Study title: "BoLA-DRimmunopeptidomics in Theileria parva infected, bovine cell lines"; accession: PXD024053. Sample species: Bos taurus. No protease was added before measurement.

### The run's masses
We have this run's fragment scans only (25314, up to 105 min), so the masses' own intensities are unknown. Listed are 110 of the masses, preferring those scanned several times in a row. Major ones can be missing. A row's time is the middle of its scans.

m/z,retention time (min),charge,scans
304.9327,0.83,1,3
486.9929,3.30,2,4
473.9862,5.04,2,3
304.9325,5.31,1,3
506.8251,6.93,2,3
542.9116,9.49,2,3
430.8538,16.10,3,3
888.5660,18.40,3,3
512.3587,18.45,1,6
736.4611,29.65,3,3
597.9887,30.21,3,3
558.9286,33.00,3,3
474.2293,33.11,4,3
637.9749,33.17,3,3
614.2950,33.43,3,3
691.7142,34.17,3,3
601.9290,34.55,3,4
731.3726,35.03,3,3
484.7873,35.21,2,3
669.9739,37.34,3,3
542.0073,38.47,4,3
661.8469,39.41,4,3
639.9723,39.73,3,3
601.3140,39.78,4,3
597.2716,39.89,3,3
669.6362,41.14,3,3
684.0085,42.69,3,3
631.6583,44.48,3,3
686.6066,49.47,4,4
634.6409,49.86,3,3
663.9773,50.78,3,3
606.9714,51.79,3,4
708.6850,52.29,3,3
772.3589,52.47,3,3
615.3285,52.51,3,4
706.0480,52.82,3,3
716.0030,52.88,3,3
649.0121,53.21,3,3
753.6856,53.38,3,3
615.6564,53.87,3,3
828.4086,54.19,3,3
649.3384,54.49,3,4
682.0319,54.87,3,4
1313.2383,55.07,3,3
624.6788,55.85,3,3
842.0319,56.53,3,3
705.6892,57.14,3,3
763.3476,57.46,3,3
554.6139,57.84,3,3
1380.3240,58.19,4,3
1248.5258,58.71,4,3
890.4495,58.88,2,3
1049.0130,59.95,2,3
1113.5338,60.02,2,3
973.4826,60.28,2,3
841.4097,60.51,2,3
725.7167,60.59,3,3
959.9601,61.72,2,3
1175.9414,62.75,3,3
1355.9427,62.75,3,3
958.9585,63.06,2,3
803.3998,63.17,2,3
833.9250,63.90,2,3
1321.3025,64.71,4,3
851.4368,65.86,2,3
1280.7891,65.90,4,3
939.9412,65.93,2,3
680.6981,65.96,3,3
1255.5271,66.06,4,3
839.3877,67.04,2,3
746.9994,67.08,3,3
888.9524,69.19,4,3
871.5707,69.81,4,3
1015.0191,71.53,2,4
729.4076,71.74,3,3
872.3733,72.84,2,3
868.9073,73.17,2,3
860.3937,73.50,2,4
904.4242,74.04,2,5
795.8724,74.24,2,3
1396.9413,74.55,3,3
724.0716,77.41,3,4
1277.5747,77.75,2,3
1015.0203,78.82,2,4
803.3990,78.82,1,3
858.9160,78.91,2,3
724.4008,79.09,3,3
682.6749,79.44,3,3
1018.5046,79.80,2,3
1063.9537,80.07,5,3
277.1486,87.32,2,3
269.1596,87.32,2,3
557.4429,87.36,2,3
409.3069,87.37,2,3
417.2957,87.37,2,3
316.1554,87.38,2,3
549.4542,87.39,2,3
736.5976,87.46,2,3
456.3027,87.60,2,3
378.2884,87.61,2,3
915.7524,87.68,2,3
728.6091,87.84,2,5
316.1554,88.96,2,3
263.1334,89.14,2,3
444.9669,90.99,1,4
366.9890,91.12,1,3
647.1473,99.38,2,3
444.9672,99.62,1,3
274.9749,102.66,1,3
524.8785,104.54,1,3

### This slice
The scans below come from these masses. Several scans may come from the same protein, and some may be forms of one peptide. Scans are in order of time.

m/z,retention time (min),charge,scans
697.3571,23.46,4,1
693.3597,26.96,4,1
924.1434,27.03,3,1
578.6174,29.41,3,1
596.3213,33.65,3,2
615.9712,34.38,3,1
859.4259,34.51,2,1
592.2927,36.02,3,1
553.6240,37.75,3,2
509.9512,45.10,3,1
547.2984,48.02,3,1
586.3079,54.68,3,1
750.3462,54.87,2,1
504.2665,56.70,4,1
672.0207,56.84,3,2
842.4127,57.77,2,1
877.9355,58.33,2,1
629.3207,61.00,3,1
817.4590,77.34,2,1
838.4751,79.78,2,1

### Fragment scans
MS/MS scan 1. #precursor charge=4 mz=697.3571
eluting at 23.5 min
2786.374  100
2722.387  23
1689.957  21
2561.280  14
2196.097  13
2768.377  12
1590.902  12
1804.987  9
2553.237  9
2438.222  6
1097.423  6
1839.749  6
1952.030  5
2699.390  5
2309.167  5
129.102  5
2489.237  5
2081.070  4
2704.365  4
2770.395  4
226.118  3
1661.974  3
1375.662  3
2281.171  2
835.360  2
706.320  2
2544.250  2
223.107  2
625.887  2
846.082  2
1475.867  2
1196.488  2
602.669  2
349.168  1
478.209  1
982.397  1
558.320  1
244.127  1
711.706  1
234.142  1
Matched peaks: y2 +KS (234.142), y3 +D (349.168), y4 +E (478.209), y6 +DL (706.320), y7 +E (835.360), y8 +M[+15.9949] (982.397), y9 +D (1097.423), y10 +V (1196.488), y22 (2561.280), b2 +PQ (226.118), b11²⁺ (625.887), b13 +PQ (1475.867), b14 +D (1590.902), b15 +V (1689.957), b16 +D (1804.987), b17 +M[+15.9949] (1952.030), b18 +E (2081.070), b19 +D (2196.097), b20 +L (2309.167), b21 +E (2438.222), b22 +D (2553.237), y22-NH3 (2544.250), b22-CH4SO (2489.237), a15 (1661.974), a20 (2281.171), precursor (2786.374), int(DK) (244.127)
Putative IDs:
* PQPRSKKKTKAPQDVDM[+15.9949]EDLEDKS [0.99]
Protein: Chromosome 29 C11orf98 homolog (MGC134282, Q2TBU1)

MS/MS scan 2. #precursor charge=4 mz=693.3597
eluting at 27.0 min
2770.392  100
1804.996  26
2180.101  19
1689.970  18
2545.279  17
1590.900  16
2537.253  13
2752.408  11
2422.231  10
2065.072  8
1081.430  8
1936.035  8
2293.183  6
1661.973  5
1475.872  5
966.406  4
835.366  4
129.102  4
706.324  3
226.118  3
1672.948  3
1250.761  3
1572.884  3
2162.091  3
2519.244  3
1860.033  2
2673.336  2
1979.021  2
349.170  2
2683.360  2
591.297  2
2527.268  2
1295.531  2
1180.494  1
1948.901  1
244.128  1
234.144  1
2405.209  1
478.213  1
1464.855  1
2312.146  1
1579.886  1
Against scan 1, the neutral mass is about 15.99 Da lighter. Shared peaks include scan 1's b14, b15, b16, y2, y3, y4, y6 and y7. Moved by the same mass: that scan's b17 to 1936.035, b18 to 2065.072, b19 to 2180.101, b20 to 2293.183, b21 to 2422.231.
Matched peaks: y2 +KS (234.144), y3 +D (349.170), y4 +E (478.213), y5 +L (591.297), y6 +D (706.324), y7 +E (835.366), y8 +M (966.406), y9 +D (1081.430), y10 +V (1180.494), y11 +D (1295.531), y17 (1948.901), y22 (2545.279), y23 +Q (2673.336), b2 +PQ (226.118), b11 (1250.761), b13 +PQ (1475.872), b14 +D (1590.900), b15 +V (1689.970), b16 +D (1804.996), b17 +M (1936.035), b18 +E (2065.072), b19 +D (2180.101), b20 +L (2293.183), b21 +E (2422.231), b22 +D (2537.253), y22-H2O (2527.268), b14-H2O (1572.884), b15-NH3 (1672.948), b19-H2O (2162.091), b21-NH3 (2405.209), b22-H2O (2519.244), a15 (1661.973), precursor (2770.392), int(DK) (244.128)
Putative IDs:
* PQPRSKKKTKAPQDVDMEDLEDKS [0.99]
Protein: Chromosome 29 C11orf98 homolog (MGC134282, Q2TBU1)

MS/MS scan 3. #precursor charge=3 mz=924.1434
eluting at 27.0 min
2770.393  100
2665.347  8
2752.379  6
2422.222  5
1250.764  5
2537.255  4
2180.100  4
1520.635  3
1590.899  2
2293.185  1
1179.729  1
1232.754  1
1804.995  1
Same neutral mass as scan 2, at another charge and at about the same time. Shared peaks include that scan's b11, b14, b16, b19, b20, b21 and b22.
Matched peaks: y13 (1520.635), b10 (1179.729), b11 +A (1250.764), b14 +PQD (1590.899), b16 +VD (1804.995), b19 +MED (2180.100), b20 +L (2293.185), b21 +E (2422.222), b22 +D (2537.255), b23 +K (2665.347), b11-H2O (1232.754), precursor (2770.393)
Putative IDs:
* PQPRSKKKTKAPQDVDMEDLEDKS [0.90]
Protein: Chromosome 29 C11orf98 homolog (MGC134282, Q2TBU1)

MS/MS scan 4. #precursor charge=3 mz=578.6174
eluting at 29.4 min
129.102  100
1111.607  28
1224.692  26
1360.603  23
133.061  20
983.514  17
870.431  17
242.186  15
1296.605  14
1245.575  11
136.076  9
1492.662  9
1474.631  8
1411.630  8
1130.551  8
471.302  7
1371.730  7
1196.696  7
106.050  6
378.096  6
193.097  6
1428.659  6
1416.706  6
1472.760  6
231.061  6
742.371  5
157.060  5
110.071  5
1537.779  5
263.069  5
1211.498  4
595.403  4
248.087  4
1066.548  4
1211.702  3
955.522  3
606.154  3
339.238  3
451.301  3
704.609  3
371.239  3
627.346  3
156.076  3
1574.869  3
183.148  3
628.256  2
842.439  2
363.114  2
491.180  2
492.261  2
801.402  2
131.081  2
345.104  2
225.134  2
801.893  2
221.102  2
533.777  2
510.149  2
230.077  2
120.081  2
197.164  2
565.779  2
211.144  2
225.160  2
Matched peaks: y1 +N (133.061), y2 +D (248.087), y3 +D (363.114), y4 +M[+15.9949] (510.149), y14 (1492.662), b2 +LK (242.186), b3 +P (339.238), b11 (1111.607), b12 +L (1224.692), b13 +M[+15.9949] (1371.730), b15²⁺ +DD (801.402), y2-H2O (230.077), y2-NH3 (231.061), y3-H2O (345.104), y14-CH4SO (1428.659), b2-NH3 (225.160), b15-CH4SO (1537.779), a12 (1196.696), int(M[+15.9949]DD) (378.096), int(LM[+15.9949]DD) (491.180), int(PLKNSS) (627.346)
Putative IDs:
* LKPLKNSSDGALM[+15.9949]DDN [0.90]
Protein: Neurogenic locus notch homolog protein 1 (NOTCH1, F1MSM3)

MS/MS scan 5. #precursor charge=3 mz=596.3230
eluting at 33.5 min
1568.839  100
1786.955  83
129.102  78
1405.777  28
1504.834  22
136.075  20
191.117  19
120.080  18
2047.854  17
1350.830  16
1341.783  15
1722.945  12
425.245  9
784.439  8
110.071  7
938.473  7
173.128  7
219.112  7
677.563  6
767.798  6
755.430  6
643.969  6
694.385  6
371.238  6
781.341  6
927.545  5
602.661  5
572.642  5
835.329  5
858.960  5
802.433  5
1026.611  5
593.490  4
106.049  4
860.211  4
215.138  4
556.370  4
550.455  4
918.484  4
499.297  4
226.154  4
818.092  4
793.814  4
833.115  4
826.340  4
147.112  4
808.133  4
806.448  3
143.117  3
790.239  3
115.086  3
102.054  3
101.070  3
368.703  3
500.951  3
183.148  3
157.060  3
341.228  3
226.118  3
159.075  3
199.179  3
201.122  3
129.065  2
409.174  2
Matched peaks: y1 +K (147.112), y3 +M[+15.9949]D (409.174), y6²⁺ +KAK (368.703), y7²⁺ +I (425.245), y12 (1405.777), y13 +Y (1568.839), y14³⁺ +F (572.642), b2 +AF (219.112), b8 (938.473), y1-H2O (129.102), y12-CH4SO (1341.783), y12-H2O²⁺ (694.385), y13-CH4SO (1504.834), a2 (191.117), precursor (1786.955), int(LAR) (341.228), imm(F) (120.080), imm(Y) (136.075)
Putative IDs:
* AFYTLARDIKAKM[+15.9949]DK [0.90]
Protein: Ras-related protein Rab-8A (RAB8A, A4FV54)

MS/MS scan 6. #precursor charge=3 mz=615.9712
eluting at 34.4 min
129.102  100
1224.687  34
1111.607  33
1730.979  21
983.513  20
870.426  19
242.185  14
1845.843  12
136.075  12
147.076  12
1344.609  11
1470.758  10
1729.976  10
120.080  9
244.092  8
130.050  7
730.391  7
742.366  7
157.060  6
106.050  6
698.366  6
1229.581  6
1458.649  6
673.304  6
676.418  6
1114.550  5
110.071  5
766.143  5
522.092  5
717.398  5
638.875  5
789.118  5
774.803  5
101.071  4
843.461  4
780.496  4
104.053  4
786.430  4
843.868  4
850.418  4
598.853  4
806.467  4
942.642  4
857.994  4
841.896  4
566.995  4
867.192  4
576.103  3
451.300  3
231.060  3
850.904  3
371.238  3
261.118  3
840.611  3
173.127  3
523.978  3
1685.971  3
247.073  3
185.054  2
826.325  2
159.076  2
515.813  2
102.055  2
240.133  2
Relative to scan 4, the neutral mass is about 112.06 Da heavier. Recurring here: that scan's b2, b11 and b12.
Matched peaks: y1 +Q (147.076), y2 +N (261.118), b2 +LK (242.185), b11 (1111.607), b12 +L (1224.687), b14 +MD (1470.758), b16²⁺ +DN (850.418), y1-NH3 (130.050), y2-NH3 (244.092), b16-NH3²⁺ (841.896), imm(Q) (101.071), imm(M) (104.053)
Putative IDs:
* LKPLKNSSDGALMDDNQ [0.90]
Protein: Neurogenic locus notch homolog protein 1 (NOTCH1, F1MSM3)

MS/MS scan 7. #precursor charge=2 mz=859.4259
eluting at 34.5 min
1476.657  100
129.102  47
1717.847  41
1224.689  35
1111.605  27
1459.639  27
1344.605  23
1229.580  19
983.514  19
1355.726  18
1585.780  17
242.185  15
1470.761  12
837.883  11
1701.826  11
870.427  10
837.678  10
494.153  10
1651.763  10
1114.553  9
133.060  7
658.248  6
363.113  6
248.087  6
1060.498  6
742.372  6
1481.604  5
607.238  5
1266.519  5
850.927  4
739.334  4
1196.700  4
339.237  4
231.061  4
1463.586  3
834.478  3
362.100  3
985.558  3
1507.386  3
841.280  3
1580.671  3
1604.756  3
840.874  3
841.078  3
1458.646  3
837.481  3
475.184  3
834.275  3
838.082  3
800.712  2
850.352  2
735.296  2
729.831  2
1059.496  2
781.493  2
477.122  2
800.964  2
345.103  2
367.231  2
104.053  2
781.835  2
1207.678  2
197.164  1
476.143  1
Compared with scan 4, this peptide measures about 15.99 Da lighter. The peaks in common include that scan's b2, b3, b11, b12, y1, y2 and y3. Moved by the same mass: that scan's b13 to 1355.726, y4 to 494.153, y14 to 1476.657.
Matched peaks: y1 +N (133.060), y2 +D (248.087), y3 +D (363.113), y4 +M (494.153), y5 +L (607.238), y7 +GA (735.296), y12 (1266.519), y14 +PL (1476.657), y15 +K (1604.756), b2 +LK (242.185), b3 +P (339.237), b7 (781.493), b11 (1111.605), b12 +L (1224.689), b13 +M (1355.726), b14 +D (1470.761), b15 +D (1585.780), y2-NH3 (231.061), y3-H2O (345.103), y4-H2O (476.143), y4-NH3 (477.122), y14-H2O (1458.646), y14-NH3 (1459.639), y14-H2O²⁺ (729.831), a12 (1196.700), int(MDD) (362.100), int(LMDD) (475.184), imm(M) (104.053)
Putative IDs:
* LKPLKNSSDGALMDDN [0.99]
Protein: Neurogenic locus notch homolog protein 1 (NOTCH1, F1MSM3)

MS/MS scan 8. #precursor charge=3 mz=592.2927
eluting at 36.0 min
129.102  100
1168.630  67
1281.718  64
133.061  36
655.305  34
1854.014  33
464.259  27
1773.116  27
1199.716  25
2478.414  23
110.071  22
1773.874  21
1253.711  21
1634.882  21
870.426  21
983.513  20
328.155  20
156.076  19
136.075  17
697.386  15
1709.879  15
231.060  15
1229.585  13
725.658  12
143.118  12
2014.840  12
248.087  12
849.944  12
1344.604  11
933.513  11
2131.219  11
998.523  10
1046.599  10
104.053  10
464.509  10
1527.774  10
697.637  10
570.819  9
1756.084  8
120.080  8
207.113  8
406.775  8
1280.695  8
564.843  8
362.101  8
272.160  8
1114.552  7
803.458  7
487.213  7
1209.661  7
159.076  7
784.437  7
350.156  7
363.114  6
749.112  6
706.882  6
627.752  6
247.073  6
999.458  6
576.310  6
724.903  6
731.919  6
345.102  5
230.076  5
Relative to scan 7, the neutral mass is about 57.02 Da heavier. The peaks in common include that scan's y1, y2 and y3. Shifted by that mass: scan 7's b11 to 1168.630 (b12 here), b12 to 1281.718 (b13 here), b14 to 1527.774 (b15 here).
Matched peaks: y1 +N (133.061), y2 +D (248.087), y3 +D (363.114), b12 (1168.630), b13 +L (1281.718), b14²⁺ +M (706.882), b15 +D (1527.774), y2-H2O (230.076), y2-NH3 (231.060), y3-H2O (345.102), b12-NH3²⁺ (576.310), a2 (143.118), a13 (1253.711), int(MDD) (362.101), imm(M) (104.053)
Putative IDs:
* GLKPLKNSSDGALMDDN [0.90]
Protein: Neurogenic locus notch homolog protein 1 (NOTCH1, F1MSM3)

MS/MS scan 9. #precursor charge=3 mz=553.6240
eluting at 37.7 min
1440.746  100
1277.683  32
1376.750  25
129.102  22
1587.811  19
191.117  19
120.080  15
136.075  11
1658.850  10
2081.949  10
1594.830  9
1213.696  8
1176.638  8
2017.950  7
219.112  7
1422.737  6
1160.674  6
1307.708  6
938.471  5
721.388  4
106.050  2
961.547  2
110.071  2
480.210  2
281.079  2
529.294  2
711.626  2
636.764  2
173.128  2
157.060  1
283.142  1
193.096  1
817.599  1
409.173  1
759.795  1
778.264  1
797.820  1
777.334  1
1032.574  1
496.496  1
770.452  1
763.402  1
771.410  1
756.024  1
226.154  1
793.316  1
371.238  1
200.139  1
Relative to scan 5, the neutral mass is about 128.10 Da lighter. Shared peaks include that scan's b2 and b8. Moved by the same mass: scan 5's y3 to 281.079 (y2 here), y12 to 1277.683 (y11 here), y13 to 1440.746 (y12 here).
Matched peaks: y2 +M[+15.9949]D (281.079), y3 +K (409.173), y4 +A (480.210), y6 +IK (721.388), y10 (1176.638), y11 +T (1277.683), y12 +Y (1440.746), y13 +F (1587.811), b2 +AF (219.112), b8 (938.471), y12-CH4SO (1376.750), y12-H2O (1422.737), a2 (191.117), precursor (1658.850), int(KA) (200.139), imm(F) (120.080), imm(Y) (136.075)
Putative IDs:
* AFYTLARDIKAKM[+15.9949]D [0.99]
Protein: Ras-related protein Rab-8A (RAB8A, A4FV54)

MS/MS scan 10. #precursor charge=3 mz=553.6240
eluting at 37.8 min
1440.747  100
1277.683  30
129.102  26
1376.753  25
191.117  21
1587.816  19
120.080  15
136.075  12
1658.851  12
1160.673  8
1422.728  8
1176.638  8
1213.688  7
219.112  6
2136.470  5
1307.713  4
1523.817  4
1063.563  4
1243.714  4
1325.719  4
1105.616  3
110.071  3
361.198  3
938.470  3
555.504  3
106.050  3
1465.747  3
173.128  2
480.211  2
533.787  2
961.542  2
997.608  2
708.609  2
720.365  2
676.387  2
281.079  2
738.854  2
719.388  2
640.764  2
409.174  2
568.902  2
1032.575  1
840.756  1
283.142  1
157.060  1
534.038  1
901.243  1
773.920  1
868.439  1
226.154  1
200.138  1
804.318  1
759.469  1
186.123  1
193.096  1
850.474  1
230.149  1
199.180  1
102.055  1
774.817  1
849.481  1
Same precursor as scan 9 and at about the same time. Shared peaks include scan 9's b8, y2, y3, y4, y10, y11, y12 and y13.
Matched peaks: y2 +M[+15.9949]D (281.079), y3 +K (409.174), y4 +A (480.211), y6²⁺ +IK (361.198), y9 +ARD (1063.563), y10 +L (1176.638), y11 +T (1277.683), y12 +Y (1440.747), y13 +F (1587.816), b2 +AF (219.112), b8 (938.470), y11-CH4SO (1213.688), y12-CH4SO (1376.753), y12-H2O (1422.728), y13-CH4SO (1523.817), a2 (191.117), precursor (1658.851), int(KA) (200.138), imm(F) (120.080), imm(Y) (136.075)
Putative IDs:
* AFYTLARDIKAKM[+15.9949]D [0.99]
Protein: Ras-related protein Rab-8A (RAB8A, A4FV54)

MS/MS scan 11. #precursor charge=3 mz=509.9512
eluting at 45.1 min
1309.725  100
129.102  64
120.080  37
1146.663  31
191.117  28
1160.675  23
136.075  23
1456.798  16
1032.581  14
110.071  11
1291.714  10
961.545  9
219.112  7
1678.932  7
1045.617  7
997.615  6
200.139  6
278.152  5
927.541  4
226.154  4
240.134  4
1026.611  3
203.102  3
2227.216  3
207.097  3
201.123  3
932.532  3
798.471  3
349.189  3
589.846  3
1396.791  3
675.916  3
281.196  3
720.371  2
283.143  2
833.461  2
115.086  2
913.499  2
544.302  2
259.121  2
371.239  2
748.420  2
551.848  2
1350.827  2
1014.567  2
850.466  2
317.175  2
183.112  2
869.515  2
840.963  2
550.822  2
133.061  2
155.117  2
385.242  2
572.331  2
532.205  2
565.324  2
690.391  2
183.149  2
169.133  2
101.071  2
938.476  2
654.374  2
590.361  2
Against scan 9, the neutral mass is about 131.02 Da lighter. Recurring here: that scan's b2 and b8. Moved by the same mass: that scan's y3 to 278.152 (y2 here), y4 to 349.189 (y3 here), y10 to 1045.617 (y9 here), y11 to 1146.663 (y10 here), y12 to 1309.725 (y11 here).
Matched peaks: y2 +KM (278.152), y3 +A (349.189), y8 (932.532), y9 +L (1045.617), y10 +T (1146.663), y11 +Y (1309.725), y12 +F (1456.798), b2 +AF (219.112), b8 (938.476), y10-NH3²⁺ (565.324), y11-H2O (1291.714), a2 (191.117), int(KA) (200.139), imm(F) (120.080), imm(Y) (136.075)
Putative IDs:
* AFYTLARDIKAKM [0.99]
Protein: Ras-related protein Rab-8A (RAB8A, A4FV54)

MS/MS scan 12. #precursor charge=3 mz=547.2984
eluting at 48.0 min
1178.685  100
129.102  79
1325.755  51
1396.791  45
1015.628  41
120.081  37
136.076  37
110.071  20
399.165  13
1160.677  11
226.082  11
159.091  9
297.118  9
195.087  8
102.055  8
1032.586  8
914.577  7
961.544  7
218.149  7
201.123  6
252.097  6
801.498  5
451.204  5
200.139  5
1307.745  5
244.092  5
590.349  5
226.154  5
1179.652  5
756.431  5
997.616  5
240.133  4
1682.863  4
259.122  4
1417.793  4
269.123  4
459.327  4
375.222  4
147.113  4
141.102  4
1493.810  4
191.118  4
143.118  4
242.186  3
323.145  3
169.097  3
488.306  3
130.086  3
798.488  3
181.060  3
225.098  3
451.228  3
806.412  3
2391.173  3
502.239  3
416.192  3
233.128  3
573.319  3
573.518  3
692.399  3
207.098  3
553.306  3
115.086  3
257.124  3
Matched peaks: y1 +K (147.113), y2 +A (218.149), y4 +IK (459.327), y7 +ARD (801.498), y8 +L (914.577), y9 +T (1015.628), y10 +Y (1178.685), y11 +F (1325.755), y12 +A (1396.791), b2 +EN (244.092), y1-H2O (129.102), y1-NH3 (130.086), y2-H2O (200.139), y2-NH3 (201.123), y9-H2O (997.616), y10-H2O (1160.677), y11-H2O (1307.745), y13-NH3 (1493.810), b2-H2O (226.082), b3-H2O (297.118), a1 (102.055), int(IK) (242.186), imm(F) (120.081), imm(Y) (136.076)
Putative IDs:
* ENAFYTLARDIKAK [0.99]
Protein: Ras-related protein Rab-8A (RAB8A, A4FV54)

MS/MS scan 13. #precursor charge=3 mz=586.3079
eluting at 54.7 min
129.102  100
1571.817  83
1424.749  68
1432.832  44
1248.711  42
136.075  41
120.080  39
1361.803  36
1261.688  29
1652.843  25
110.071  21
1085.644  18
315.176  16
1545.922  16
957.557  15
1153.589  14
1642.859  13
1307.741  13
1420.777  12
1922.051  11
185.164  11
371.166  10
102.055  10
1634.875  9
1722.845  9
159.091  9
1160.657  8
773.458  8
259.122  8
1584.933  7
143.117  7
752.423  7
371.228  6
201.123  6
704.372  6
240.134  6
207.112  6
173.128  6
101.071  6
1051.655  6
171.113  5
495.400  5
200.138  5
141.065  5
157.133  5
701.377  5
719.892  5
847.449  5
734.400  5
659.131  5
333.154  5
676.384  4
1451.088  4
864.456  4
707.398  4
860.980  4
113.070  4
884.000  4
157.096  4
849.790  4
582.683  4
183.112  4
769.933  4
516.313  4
Matched peaks: y11 (1261.688), y12 +Y (1424.749), y13 +F (1571.817), y14 +A (1642.859), b3 +NAF (333.154), y12-NH3²⁺ (704.372), imm(F) (120.080), imm(Y) (136.075)
Putative IDs:
* NAFYTLARDIKAKMD [0.90]
Protein: Ras-related protein Rab-8A (RAB8A, A4FV54)

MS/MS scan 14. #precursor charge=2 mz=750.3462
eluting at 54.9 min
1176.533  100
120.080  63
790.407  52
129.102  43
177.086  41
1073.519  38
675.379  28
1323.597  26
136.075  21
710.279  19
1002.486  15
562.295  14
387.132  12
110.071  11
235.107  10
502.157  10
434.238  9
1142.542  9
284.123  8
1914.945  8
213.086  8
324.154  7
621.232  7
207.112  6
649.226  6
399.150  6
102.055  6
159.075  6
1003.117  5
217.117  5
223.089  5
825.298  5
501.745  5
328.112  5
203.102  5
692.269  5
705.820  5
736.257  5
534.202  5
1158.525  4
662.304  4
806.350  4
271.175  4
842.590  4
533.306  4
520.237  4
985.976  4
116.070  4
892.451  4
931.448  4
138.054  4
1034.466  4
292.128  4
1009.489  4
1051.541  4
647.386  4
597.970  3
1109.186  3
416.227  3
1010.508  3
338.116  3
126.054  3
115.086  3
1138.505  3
Matched peaks: y2 +SA (177.086), y3 +F (324.154), y7 (710.279), y8 +D (825.298), b3 +AAK (271.175), b4 +Y (434.238), b5 +Q (562.295), b6 +I (675.379), b7 +D (790.407), b9 +PD (1002.486), b9²⁺ (501.745), b10 +A (1073.519), b11 +C (1176.533), b12 +F (1323.597), b12²⁺ (662.304), b13²⁺ +S (705.820), y2-H2O (159.075), y7-H2O (692.269), b4-H2O (416.227), b11-H2O (1158.525), a2 (115.086), a6 (647.386), int(FS-CO) (207.112), int(DP) (213.086), int(FS) (235.107), int(PDA) (284.123), int(YQ) (292.128), int(DPD) (328.112), int(CFS) (338.116), int(PDAC) (387.132), int(DPDA) (399.150), int(YQID) (520.237), int(KYQI) (533.306), int(PDACF) (534.202), int(PDACFS) (621.232), imm(F) (120.080), imm(Y) (136.075)
Putative IDs:
* AAKYQIDPDACFSA [0.99]
Protein: Non-selective voltage-gated ion channel VDAC1 (VDAC1, P45879)

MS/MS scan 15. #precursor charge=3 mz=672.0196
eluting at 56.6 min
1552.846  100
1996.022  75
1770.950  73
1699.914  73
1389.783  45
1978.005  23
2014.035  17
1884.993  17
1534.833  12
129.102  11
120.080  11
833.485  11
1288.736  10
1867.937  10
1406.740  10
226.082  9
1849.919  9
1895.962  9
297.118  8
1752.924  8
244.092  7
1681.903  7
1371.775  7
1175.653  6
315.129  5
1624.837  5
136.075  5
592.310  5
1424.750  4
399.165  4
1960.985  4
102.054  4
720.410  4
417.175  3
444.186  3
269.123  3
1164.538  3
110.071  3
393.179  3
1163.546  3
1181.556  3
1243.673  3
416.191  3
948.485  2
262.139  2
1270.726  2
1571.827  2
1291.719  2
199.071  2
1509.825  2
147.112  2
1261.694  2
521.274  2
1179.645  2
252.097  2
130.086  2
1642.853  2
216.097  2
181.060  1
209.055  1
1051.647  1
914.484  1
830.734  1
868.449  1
Compared with scan 12, this peptide measures about 374.16 Da heavier. Shared peaks include scan 12's b2 and y1. Moved by the same mass: scan 12's y2 to 592.310 (y5 here), y4 to 833.485 (y7 here), y7 to 1175.653 (y10 here), y8 to 1288.736 (y11 here), y9 to 1389.783 (y12 here).
Matched peaks: y1 +K (147.112), y2 +D (262.139), y3 +M (393.179), y4 +K (521.274), y5 +A (592.310), y6 +K (720.410), y7 +I (833.485), y10 +ARD (1175.653), y11 +L (1288.736), y12 +T (1389.783), y13 +Y (1552.846), y14 +F (1699.914), y15 +A (1770.950), y16 +N (1884.993), b2 +EN (244.092), b3 +A (315.129), b10 (1181.556), b16 (1867.937), y1-H2O (129.102), y1-NH3 (130.086), y11-H2O (1270.726), y12-H2O (1371.775), y13-H2O (1534.833), y14-H2O (1681.903), b2-H2O (226.082), b3-H2O (297.118), b4-H2O (444.186), b10-H2O (1163.546), b10-NH3 (1164.538), b15-NH3²⁺ (868.449), b16-H2O (1849.919), a1 (102.054), a2 (216.097), precursor (2014.035), imm(F) (120.080), imm(Y) (136.075)
Putative IDs:
* ENAFYTLARDIKAKMDK [0.99]
Protein: Ras-related protein Rab-8A (RAB8A, A4FV54)

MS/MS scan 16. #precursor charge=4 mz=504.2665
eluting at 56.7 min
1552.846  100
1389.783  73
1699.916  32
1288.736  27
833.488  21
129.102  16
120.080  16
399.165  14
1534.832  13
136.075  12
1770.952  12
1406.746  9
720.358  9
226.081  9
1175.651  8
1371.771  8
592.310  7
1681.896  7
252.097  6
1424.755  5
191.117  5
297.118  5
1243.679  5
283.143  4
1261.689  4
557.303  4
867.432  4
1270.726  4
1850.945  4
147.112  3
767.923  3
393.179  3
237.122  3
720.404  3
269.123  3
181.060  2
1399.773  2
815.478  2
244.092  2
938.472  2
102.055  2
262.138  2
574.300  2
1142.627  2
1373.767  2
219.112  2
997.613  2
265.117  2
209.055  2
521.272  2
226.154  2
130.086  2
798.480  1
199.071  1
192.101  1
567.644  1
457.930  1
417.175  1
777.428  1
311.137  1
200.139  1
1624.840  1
The same neutral mass as scan 15, at another charge and at about the same time. Shared peaks include that scan's y6, y7, y10, y11, y12, y13, y14 and y15.
Matched peaks: y1 +K (147.112), y2 +D (262.138), y3 +M (393.179), y4 +K (521.272), y5 +A (592.310), y6 +K (720.404), y7 +I (833.488), y10 +ARD (1175.651), y11 +L (1288.736), y12 +T (1389.783), y13 +Y (1552.846), y14 +F (1699.916), y15 +A (1770.952), b2 +EN (244.092), y1-H2O (129.102), y1-NH3 (130.086), y5-H2O (574.300), y7-H2O (815.478), y11-H2O (1270.726), y12-H2O (1371.771), y13-H2O (1534.832), y13-H2O²⁺ (767.923), y14-H2O (1681.896), b2-H2O (226.081), b3-H2O (297.118), a1 (102.055), int(AF-CO) (191.117), int(KA) (200.139), int(AF) (219.112), int(YT-CO) (237.122), int(YT) (265.117), int(FY-CO) (283.143), int(FY) (311.137), imm(F) (120.080), imm(Y) (136.075)
Putative IDs:
* ENAFYTLARDIKAKMDK [0.99]
Protein: Ras-related protein Rab-8A (RAB8A, A4FV54)

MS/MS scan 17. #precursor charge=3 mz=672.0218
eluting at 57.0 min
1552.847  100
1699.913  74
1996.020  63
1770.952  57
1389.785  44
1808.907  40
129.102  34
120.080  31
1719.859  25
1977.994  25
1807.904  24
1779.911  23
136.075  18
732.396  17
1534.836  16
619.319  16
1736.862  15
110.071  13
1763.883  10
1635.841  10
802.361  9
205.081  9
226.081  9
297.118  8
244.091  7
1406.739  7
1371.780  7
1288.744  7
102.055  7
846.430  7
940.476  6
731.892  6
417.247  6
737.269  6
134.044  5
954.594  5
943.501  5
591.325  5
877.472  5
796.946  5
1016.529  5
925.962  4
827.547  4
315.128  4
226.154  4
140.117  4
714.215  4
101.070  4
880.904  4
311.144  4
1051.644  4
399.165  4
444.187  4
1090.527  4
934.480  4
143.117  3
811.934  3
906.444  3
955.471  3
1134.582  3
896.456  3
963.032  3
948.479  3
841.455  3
The same precursor as scan 15 and at about the same time. Recurring here: scan 15's b2, b3, y11, y12, y13, y14 and y15.
Matched peaks: y7²⁺ (417.247), y11 (1288.744), y12 +T (1389.785), y13 +Y (1552.847), y14 +F (1699.913), y15 +A (1770.952), b2 +EN (244.091), b3 +A (315.128), y1-H2O (129.102), y12-H2O (1371.780), y13-H2O (1534.836), y14-H2O²⁺ (841.455), y15-NH3²⁺ (877.472), b2-H2O (226.081), b3-H2O (297.118), b4-H2O (444.187), b16-NH3²⁺ (925.962), a1 (102.055), imm(F) (120.080), imm(Y) (136.075)
Putative IDs:
* ENAFYTLARDIKAKMDK [0.90]
Protein: Ras-related protein Rab-8A (RAB8A, A4FV54)

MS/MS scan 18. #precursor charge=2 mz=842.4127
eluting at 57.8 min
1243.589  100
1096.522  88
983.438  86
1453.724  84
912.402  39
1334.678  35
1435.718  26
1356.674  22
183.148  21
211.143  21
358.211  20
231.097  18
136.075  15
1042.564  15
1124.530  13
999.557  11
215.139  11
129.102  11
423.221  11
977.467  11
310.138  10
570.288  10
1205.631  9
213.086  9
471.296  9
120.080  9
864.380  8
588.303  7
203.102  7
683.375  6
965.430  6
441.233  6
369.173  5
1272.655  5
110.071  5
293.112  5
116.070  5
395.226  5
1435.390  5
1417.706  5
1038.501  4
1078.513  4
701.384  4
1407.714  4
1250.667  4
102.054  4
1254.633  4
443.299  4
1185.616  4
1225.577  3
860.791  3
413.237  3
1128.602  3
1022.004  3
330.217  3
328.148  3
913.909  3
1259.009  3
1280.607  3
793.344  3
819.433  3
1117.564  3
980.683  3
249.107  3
Matched peaks: y2 +ET (249.107), y8 (912.402), y9 +A (983.438), y10 +L (1096.522), y11 +F (1243.589), y12 +L (1356.674), y13 +P (1453.724), b2 +ET (231.097), b3 +P (328.148), b4 +L (441.233), b5 +F (588.303), b6 +L (701.384), b9 +AAR (999.557), b10 +E (1128.602), b11 +G (1185.616), b12 +S (1272.655), b13 +Y (1435.718), y9-H2O (965.430), y10-H2O (1078.513), y11-H2O (1225.577), b2-H2O (213.086), b3-H2O (310.138), b4-H2O (423.221), b5-H2O (570.288), b6-H2O (683.375), b12-H2O (1254.633), b13-H2O (1417.706), a1 (102.054), a2 (203.102), a4 (413.237), a13 (1407.714), int(PL-CO) (183.148), int(PL) (211.143), int(YE) (293.112), int(PLF) (358.211), int(PLFL) (471.296), imm(F) (120.080), imm(Y) (136.075)
Putative IDs:
* ETPLFLAAREGSYET [0.99]
Protein: Neurogenic locus notch homolog protein 1 (NOTCH1, F1MSM3)

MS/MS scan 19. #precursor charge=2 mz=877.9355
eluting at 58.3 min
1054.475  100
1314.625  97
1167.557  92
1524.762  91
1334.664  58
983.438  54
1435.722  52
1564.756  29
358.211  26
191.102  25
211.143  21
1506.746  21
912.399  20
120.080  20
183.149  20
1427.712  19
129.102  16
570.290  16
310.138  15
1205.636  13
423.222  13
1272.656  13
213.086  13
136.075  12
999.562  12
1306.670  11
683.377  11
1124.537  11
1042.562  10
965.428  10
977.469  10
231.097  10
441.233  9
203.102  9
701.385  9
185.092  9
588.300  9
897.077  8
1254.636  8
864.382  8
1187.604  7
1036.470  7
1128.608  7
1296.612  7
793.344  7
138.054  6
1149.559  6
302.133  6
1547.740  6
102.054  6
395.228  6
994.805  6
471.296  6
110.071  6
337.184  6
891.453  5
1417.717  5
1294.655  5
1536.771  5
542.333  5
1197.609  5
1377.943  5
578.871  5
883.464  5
Relative to scan 18, this peptide measures about 71.05 Da heavier. The peaks in common include that scan's b2, b4, b5, b6, b9, b10, b12 and b13. Shifted by that mass: that scan's y8 to 983.438 (y9 here), y9 to 1054.475 (y10 here), y10 to 1167.557 (y11 here), y11 to 1314.625 (y12 here), y12 to 1427.712 (y13 here).
Matched peaks: y2 +TA (191.102), y8 (912.399), y9 +A (983.438), y10 +A (1054.475), y11 +L (1167.557), y12 +F (1314.625), y13 +L (1427.712), y14 +P (1524.762), b2 +ET (231.097), b4 +PL (441.233), b5 +F (588.300), b6 +L (701.385), b9 +AAR (999.562), b10 +E (1128.608), b12 +GS (1272.656), b13 +Y (1435.722), b14 +E (1564.756), y3-H2O (302.133), y9-H2O (965.428), y10-H2O (1036.470), y11-H2O (1149.559), y12-H2O (1296.612), y14-H2O (1506.746), b2-H2O (213.086), b3-H2O (310.138), b4-H2O (423.222), b5-H2O (570.290), b6-H2O (683.377), b12-H2O (1254.636), b13-H2O (1417.717), b14-NH3 (1547.740), a1 (102.054), a2 (203.102), a14 (1536.771), int(PL-CO) (183.149), int(PL) (211.143), int(PLF) (358.211), int(PLFL) (471.296), int(PLFLA) (542.333), imm(F) (120.080), imm(Y) (136.075)
Putative IDs:
* ETPLFLAAREGSYETA [0.99]
Protein: Neurogenic locus notch homolog protein 1 (NOTCH1, F1MSM3)

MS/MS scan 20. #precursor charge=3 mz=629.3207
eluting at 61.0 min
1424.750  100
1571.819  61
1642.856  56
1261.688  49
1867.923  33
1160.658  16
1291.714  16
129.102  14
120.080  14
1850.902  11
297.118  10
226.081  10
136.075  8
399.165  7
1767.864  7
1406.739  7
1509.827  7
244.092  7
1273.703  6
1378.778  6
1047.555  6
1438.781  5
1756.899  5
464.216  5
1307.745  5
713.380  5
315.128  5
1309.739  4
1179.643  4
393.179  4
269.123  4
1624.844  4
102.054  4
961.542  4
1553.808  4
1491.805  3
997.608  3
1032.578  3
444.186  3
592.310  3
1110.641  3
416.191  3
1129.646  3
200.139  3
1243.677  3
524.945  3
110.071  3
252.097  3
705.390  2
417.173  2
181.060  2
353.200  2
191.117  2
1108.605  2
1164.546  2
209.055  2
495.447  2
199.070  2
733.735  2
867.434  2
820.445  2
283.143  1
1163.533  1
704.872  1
Relative to scan 16, the neutral mass is about 128.10 Da lighter. Shared peaks include scan 16's b2. Moved by the same mass: that scan's y4 to 393.179 (y3 here), y5 to 464.216 (y4 here), y6 to 592.310 (y5 here), y7 to 705.390 (y6 here), y10 to 1047.555 (y9 here).
Matched peaks: y3 +KMD (393.179), y4 +A (464.216), y5 +K (592.310), y6 +I (705.390), y6²⁺ (353.200), y9 +ARD (1047.555), y11 +TL (1261.688), y12 +Y (1424.750), y13 +F (1571.819), y14 +A (1642.856), y15 +N (1756.899), b2 +EN (244.092), b3 +A (315.128), y11-H2O (1243.677), y12-H2O (1406.739), y13-H2O (1553.808), y14-H2O (1624.844), b2-H2O (226.081), b3-H2O (297.118), b4-H2O (444.186), b10-H2O (1163.533), a1 (102.054), int(KA) (200.139), imm(F) (120.080), imm(Y) (136.075), b10-H2O isotope (1164.546)
Putative IDs:
* ENAFYTLARDIKAKMD [0.99]
Protein: Ras-related protein Rab-8A (RAB8A, A4FV54)

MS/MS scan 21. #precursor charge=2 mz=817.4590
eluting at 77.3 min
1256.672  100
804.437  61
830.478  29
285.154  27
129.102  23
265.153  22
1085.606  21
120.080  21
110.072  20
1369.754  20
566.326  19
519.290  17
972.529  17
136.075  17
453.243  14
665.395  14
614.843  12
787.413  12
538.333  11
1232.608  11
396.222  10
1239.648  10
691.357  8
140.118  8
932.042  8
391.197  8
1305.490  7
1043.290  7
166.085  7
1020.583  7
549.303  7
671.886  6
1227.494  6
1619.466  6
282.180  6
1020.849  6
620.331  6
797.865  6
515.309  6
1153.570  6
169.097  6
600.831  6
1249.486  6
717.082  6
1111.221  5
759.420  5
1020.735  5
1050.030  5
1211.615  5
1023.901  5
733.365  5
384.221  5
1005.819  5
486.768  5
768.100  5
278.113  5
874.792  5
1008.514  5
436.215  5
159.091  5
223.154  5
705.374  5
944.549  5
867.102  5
Matched peaks: y1 +F (166.085), y2 +V (265.153), y5 +NGI (549.303), y8 +PAI (830.478), b5 (691.357), b6 +L (804.437), b8 +PA (972.529), b8²⁺ (486.768), b9 +I (1085.606), b11 +NG (1256.672), b12 +I (1369.754), y13-NH3²⁺ (759.420), b6-NH3 (787.413), b11-NH3 (1239.648), b11-NH3²⁺ (620.331), int(PA) (169.097), int(NY) (278.113), int(LPA) (282.180), int(ING) (285.154), int(NGIV) (384.221), int(NYL) (391.197), int(PAIN) (396.222), int(PAING) (453.243), int(KNYL) (519.290), int(PAINGI) (566.326), imm(F) (120.080), imm(Y) (136.075), imm(W) (159.091)
Putative IDs:
* VWKNYLPAINGIVF [0.99]
Protein: Small COPII coat GTPase SAR1A (SAR1A, Q3T0D7) (or a close relative)

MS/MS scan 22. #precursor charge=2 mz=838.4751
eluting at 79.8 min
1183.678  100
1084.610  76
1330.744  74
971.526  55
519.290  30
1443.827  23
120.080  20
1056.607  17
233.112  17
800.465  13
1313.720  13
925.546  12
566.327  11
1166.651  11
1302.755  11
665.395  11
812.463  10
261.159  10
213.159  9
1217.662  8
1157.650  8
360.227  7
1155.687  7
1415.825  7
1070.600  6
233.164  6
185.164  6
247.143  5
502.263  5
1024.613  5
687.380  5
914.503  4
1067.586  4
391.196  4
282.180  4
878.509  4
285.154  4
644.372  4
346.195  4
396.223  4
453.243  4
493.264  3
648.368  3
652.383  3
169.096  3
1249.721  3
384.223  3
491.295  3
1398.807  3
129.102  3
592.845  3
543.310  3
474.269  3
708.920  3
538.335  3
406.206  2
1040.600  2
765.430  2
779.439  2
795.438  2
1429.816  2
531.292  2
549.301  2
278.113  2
Matched peaks: y2 +VD (233.112), y3 +L (346.195), y4 +F (493.264), y11 (1157.650), b3 +KNY (406.206), b4 +L (519.290), b6 +PA (687.380), b7 +I (800.465), b8 +N (914.503), b9 +G (971.526), b10 +I (1084.610), b11 +V (1183.678), b12 +F (1330.744), b13 +L (1443.827), b4-NH3 (502.263), b10-NH3 (1067.586), b11-NH3 (1166.651), b12-NH3 (1313.720), a4 (491.295), a11 (1155.687), a12 (1302.755), a13 (1415.825), int(PA) (169.096), int(IV-CO) (185.164), int(IV) (213.159), int(FL-CO) (233.164), int(VF) (247.143), int(FL) (261.159), int(NY) (278.113), int(LPA) (282.180), int(ING) (285.154), int(IVF) (360.227), int(NGIV) (384.223), int(NYL) (391.196), int(PAIN) (396.223), int(PAING) (453.243), int(PAINGI) (566.327), imm(F) (120.080)
Putative IDs:
* KNYLPAINGIVFLVD [0.99]
Protein: Small COPII coat GTPase SAR1A (SAR1A, Q3T0D7) (or a close relative)

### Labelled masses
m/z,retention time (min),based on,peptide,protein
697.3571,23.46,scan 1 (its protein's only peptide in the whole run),PQPRSKKKTKAPQDVDM[+15.9949]EDLEDKS,Chromosome 29 C11orf98 homolog (Q2TBU1) (rests on one peptide)
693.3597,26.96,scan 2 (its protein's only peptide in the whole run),PQPRSKKKTKAPQDVDMEDLEDKS,Chromosome 29 C11orf98 homolog (Q2TBU1) (rests on one peptide)
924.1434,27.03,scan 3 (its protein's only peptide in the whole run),PQPRSKKKTKAPQDVDMEDLEDKS,Chromosome 29 C11orf98 homolog (Q2TBU1) (rests on one peptide)
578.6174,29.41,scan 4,LKPLKNSSDGALM[+15.9949]DDN,NOTCH1
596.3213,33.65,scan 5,AFYTLARDIKAKM[+15.9949]DK,RAB8A
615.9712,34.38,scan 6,LKPLKNSSDGALMDDNQ,NOTCH1
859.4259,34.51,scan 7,LKPLKNSSDGALMDDN,NOTCH1
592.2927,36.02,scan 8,GLKPLKNSSDGALMDDN,NOTCH1
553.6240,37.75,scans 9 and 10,AFYTLARDIKAKM[+15.9949]D,RAB8A
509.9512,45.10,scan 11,AFYTLARDIKAKM,RAB8A
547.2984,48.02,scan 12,ENAFYTLARDIKAK,RAB8A
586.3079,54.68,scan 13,NAFYTLARDIKAKMD,RAB8A
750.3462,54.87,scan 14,AAKYQIDPDACFSA,VDAC1
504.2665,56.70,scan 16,ENAFYTLARDIKAKMDK,RAB8A
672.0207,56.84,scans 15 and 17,ENAFYTLARDIKAKMDK,RAB8A
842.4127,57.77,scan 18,ETPLFLAAREGSYET,NOTCH1
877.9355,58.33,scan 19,ETPLFLAAREGSYETA,NOTCH1
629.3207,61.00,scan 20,ENAFYTLARDIKAKMD,RAB8A
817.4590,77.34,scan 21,VWKNYLPAINGIVF,SAR1A (or a close relative)
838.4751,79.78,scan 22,KNYLPAINGIVFLVD,SAR1A (or a close relative)

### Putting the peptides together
- Scans 4, 6, 7, 8, 18 and 19: 5 peptides of Neurogenic locus notch homolog protein 1 (NOTCH1, F1MSM3). These scans cover residues 1782-1799 and 2051-2066 of its 2533 residues.
- Scans 5, 9, 10, 11, 12, 13, 15, 16, 17 and 20: 7 peptides of Ras-related protein Rab-8A (RAB8A, A4FV54). These scans cover residues 159-175 of its 207 residues.
- Scans 21 and 22: 2 peptides of Small COPII coat GTPase SAR1A (SAR1A, Q3T0D7). These scans cover residues 85-101 of its 198 residues. Each could also come from a close relative.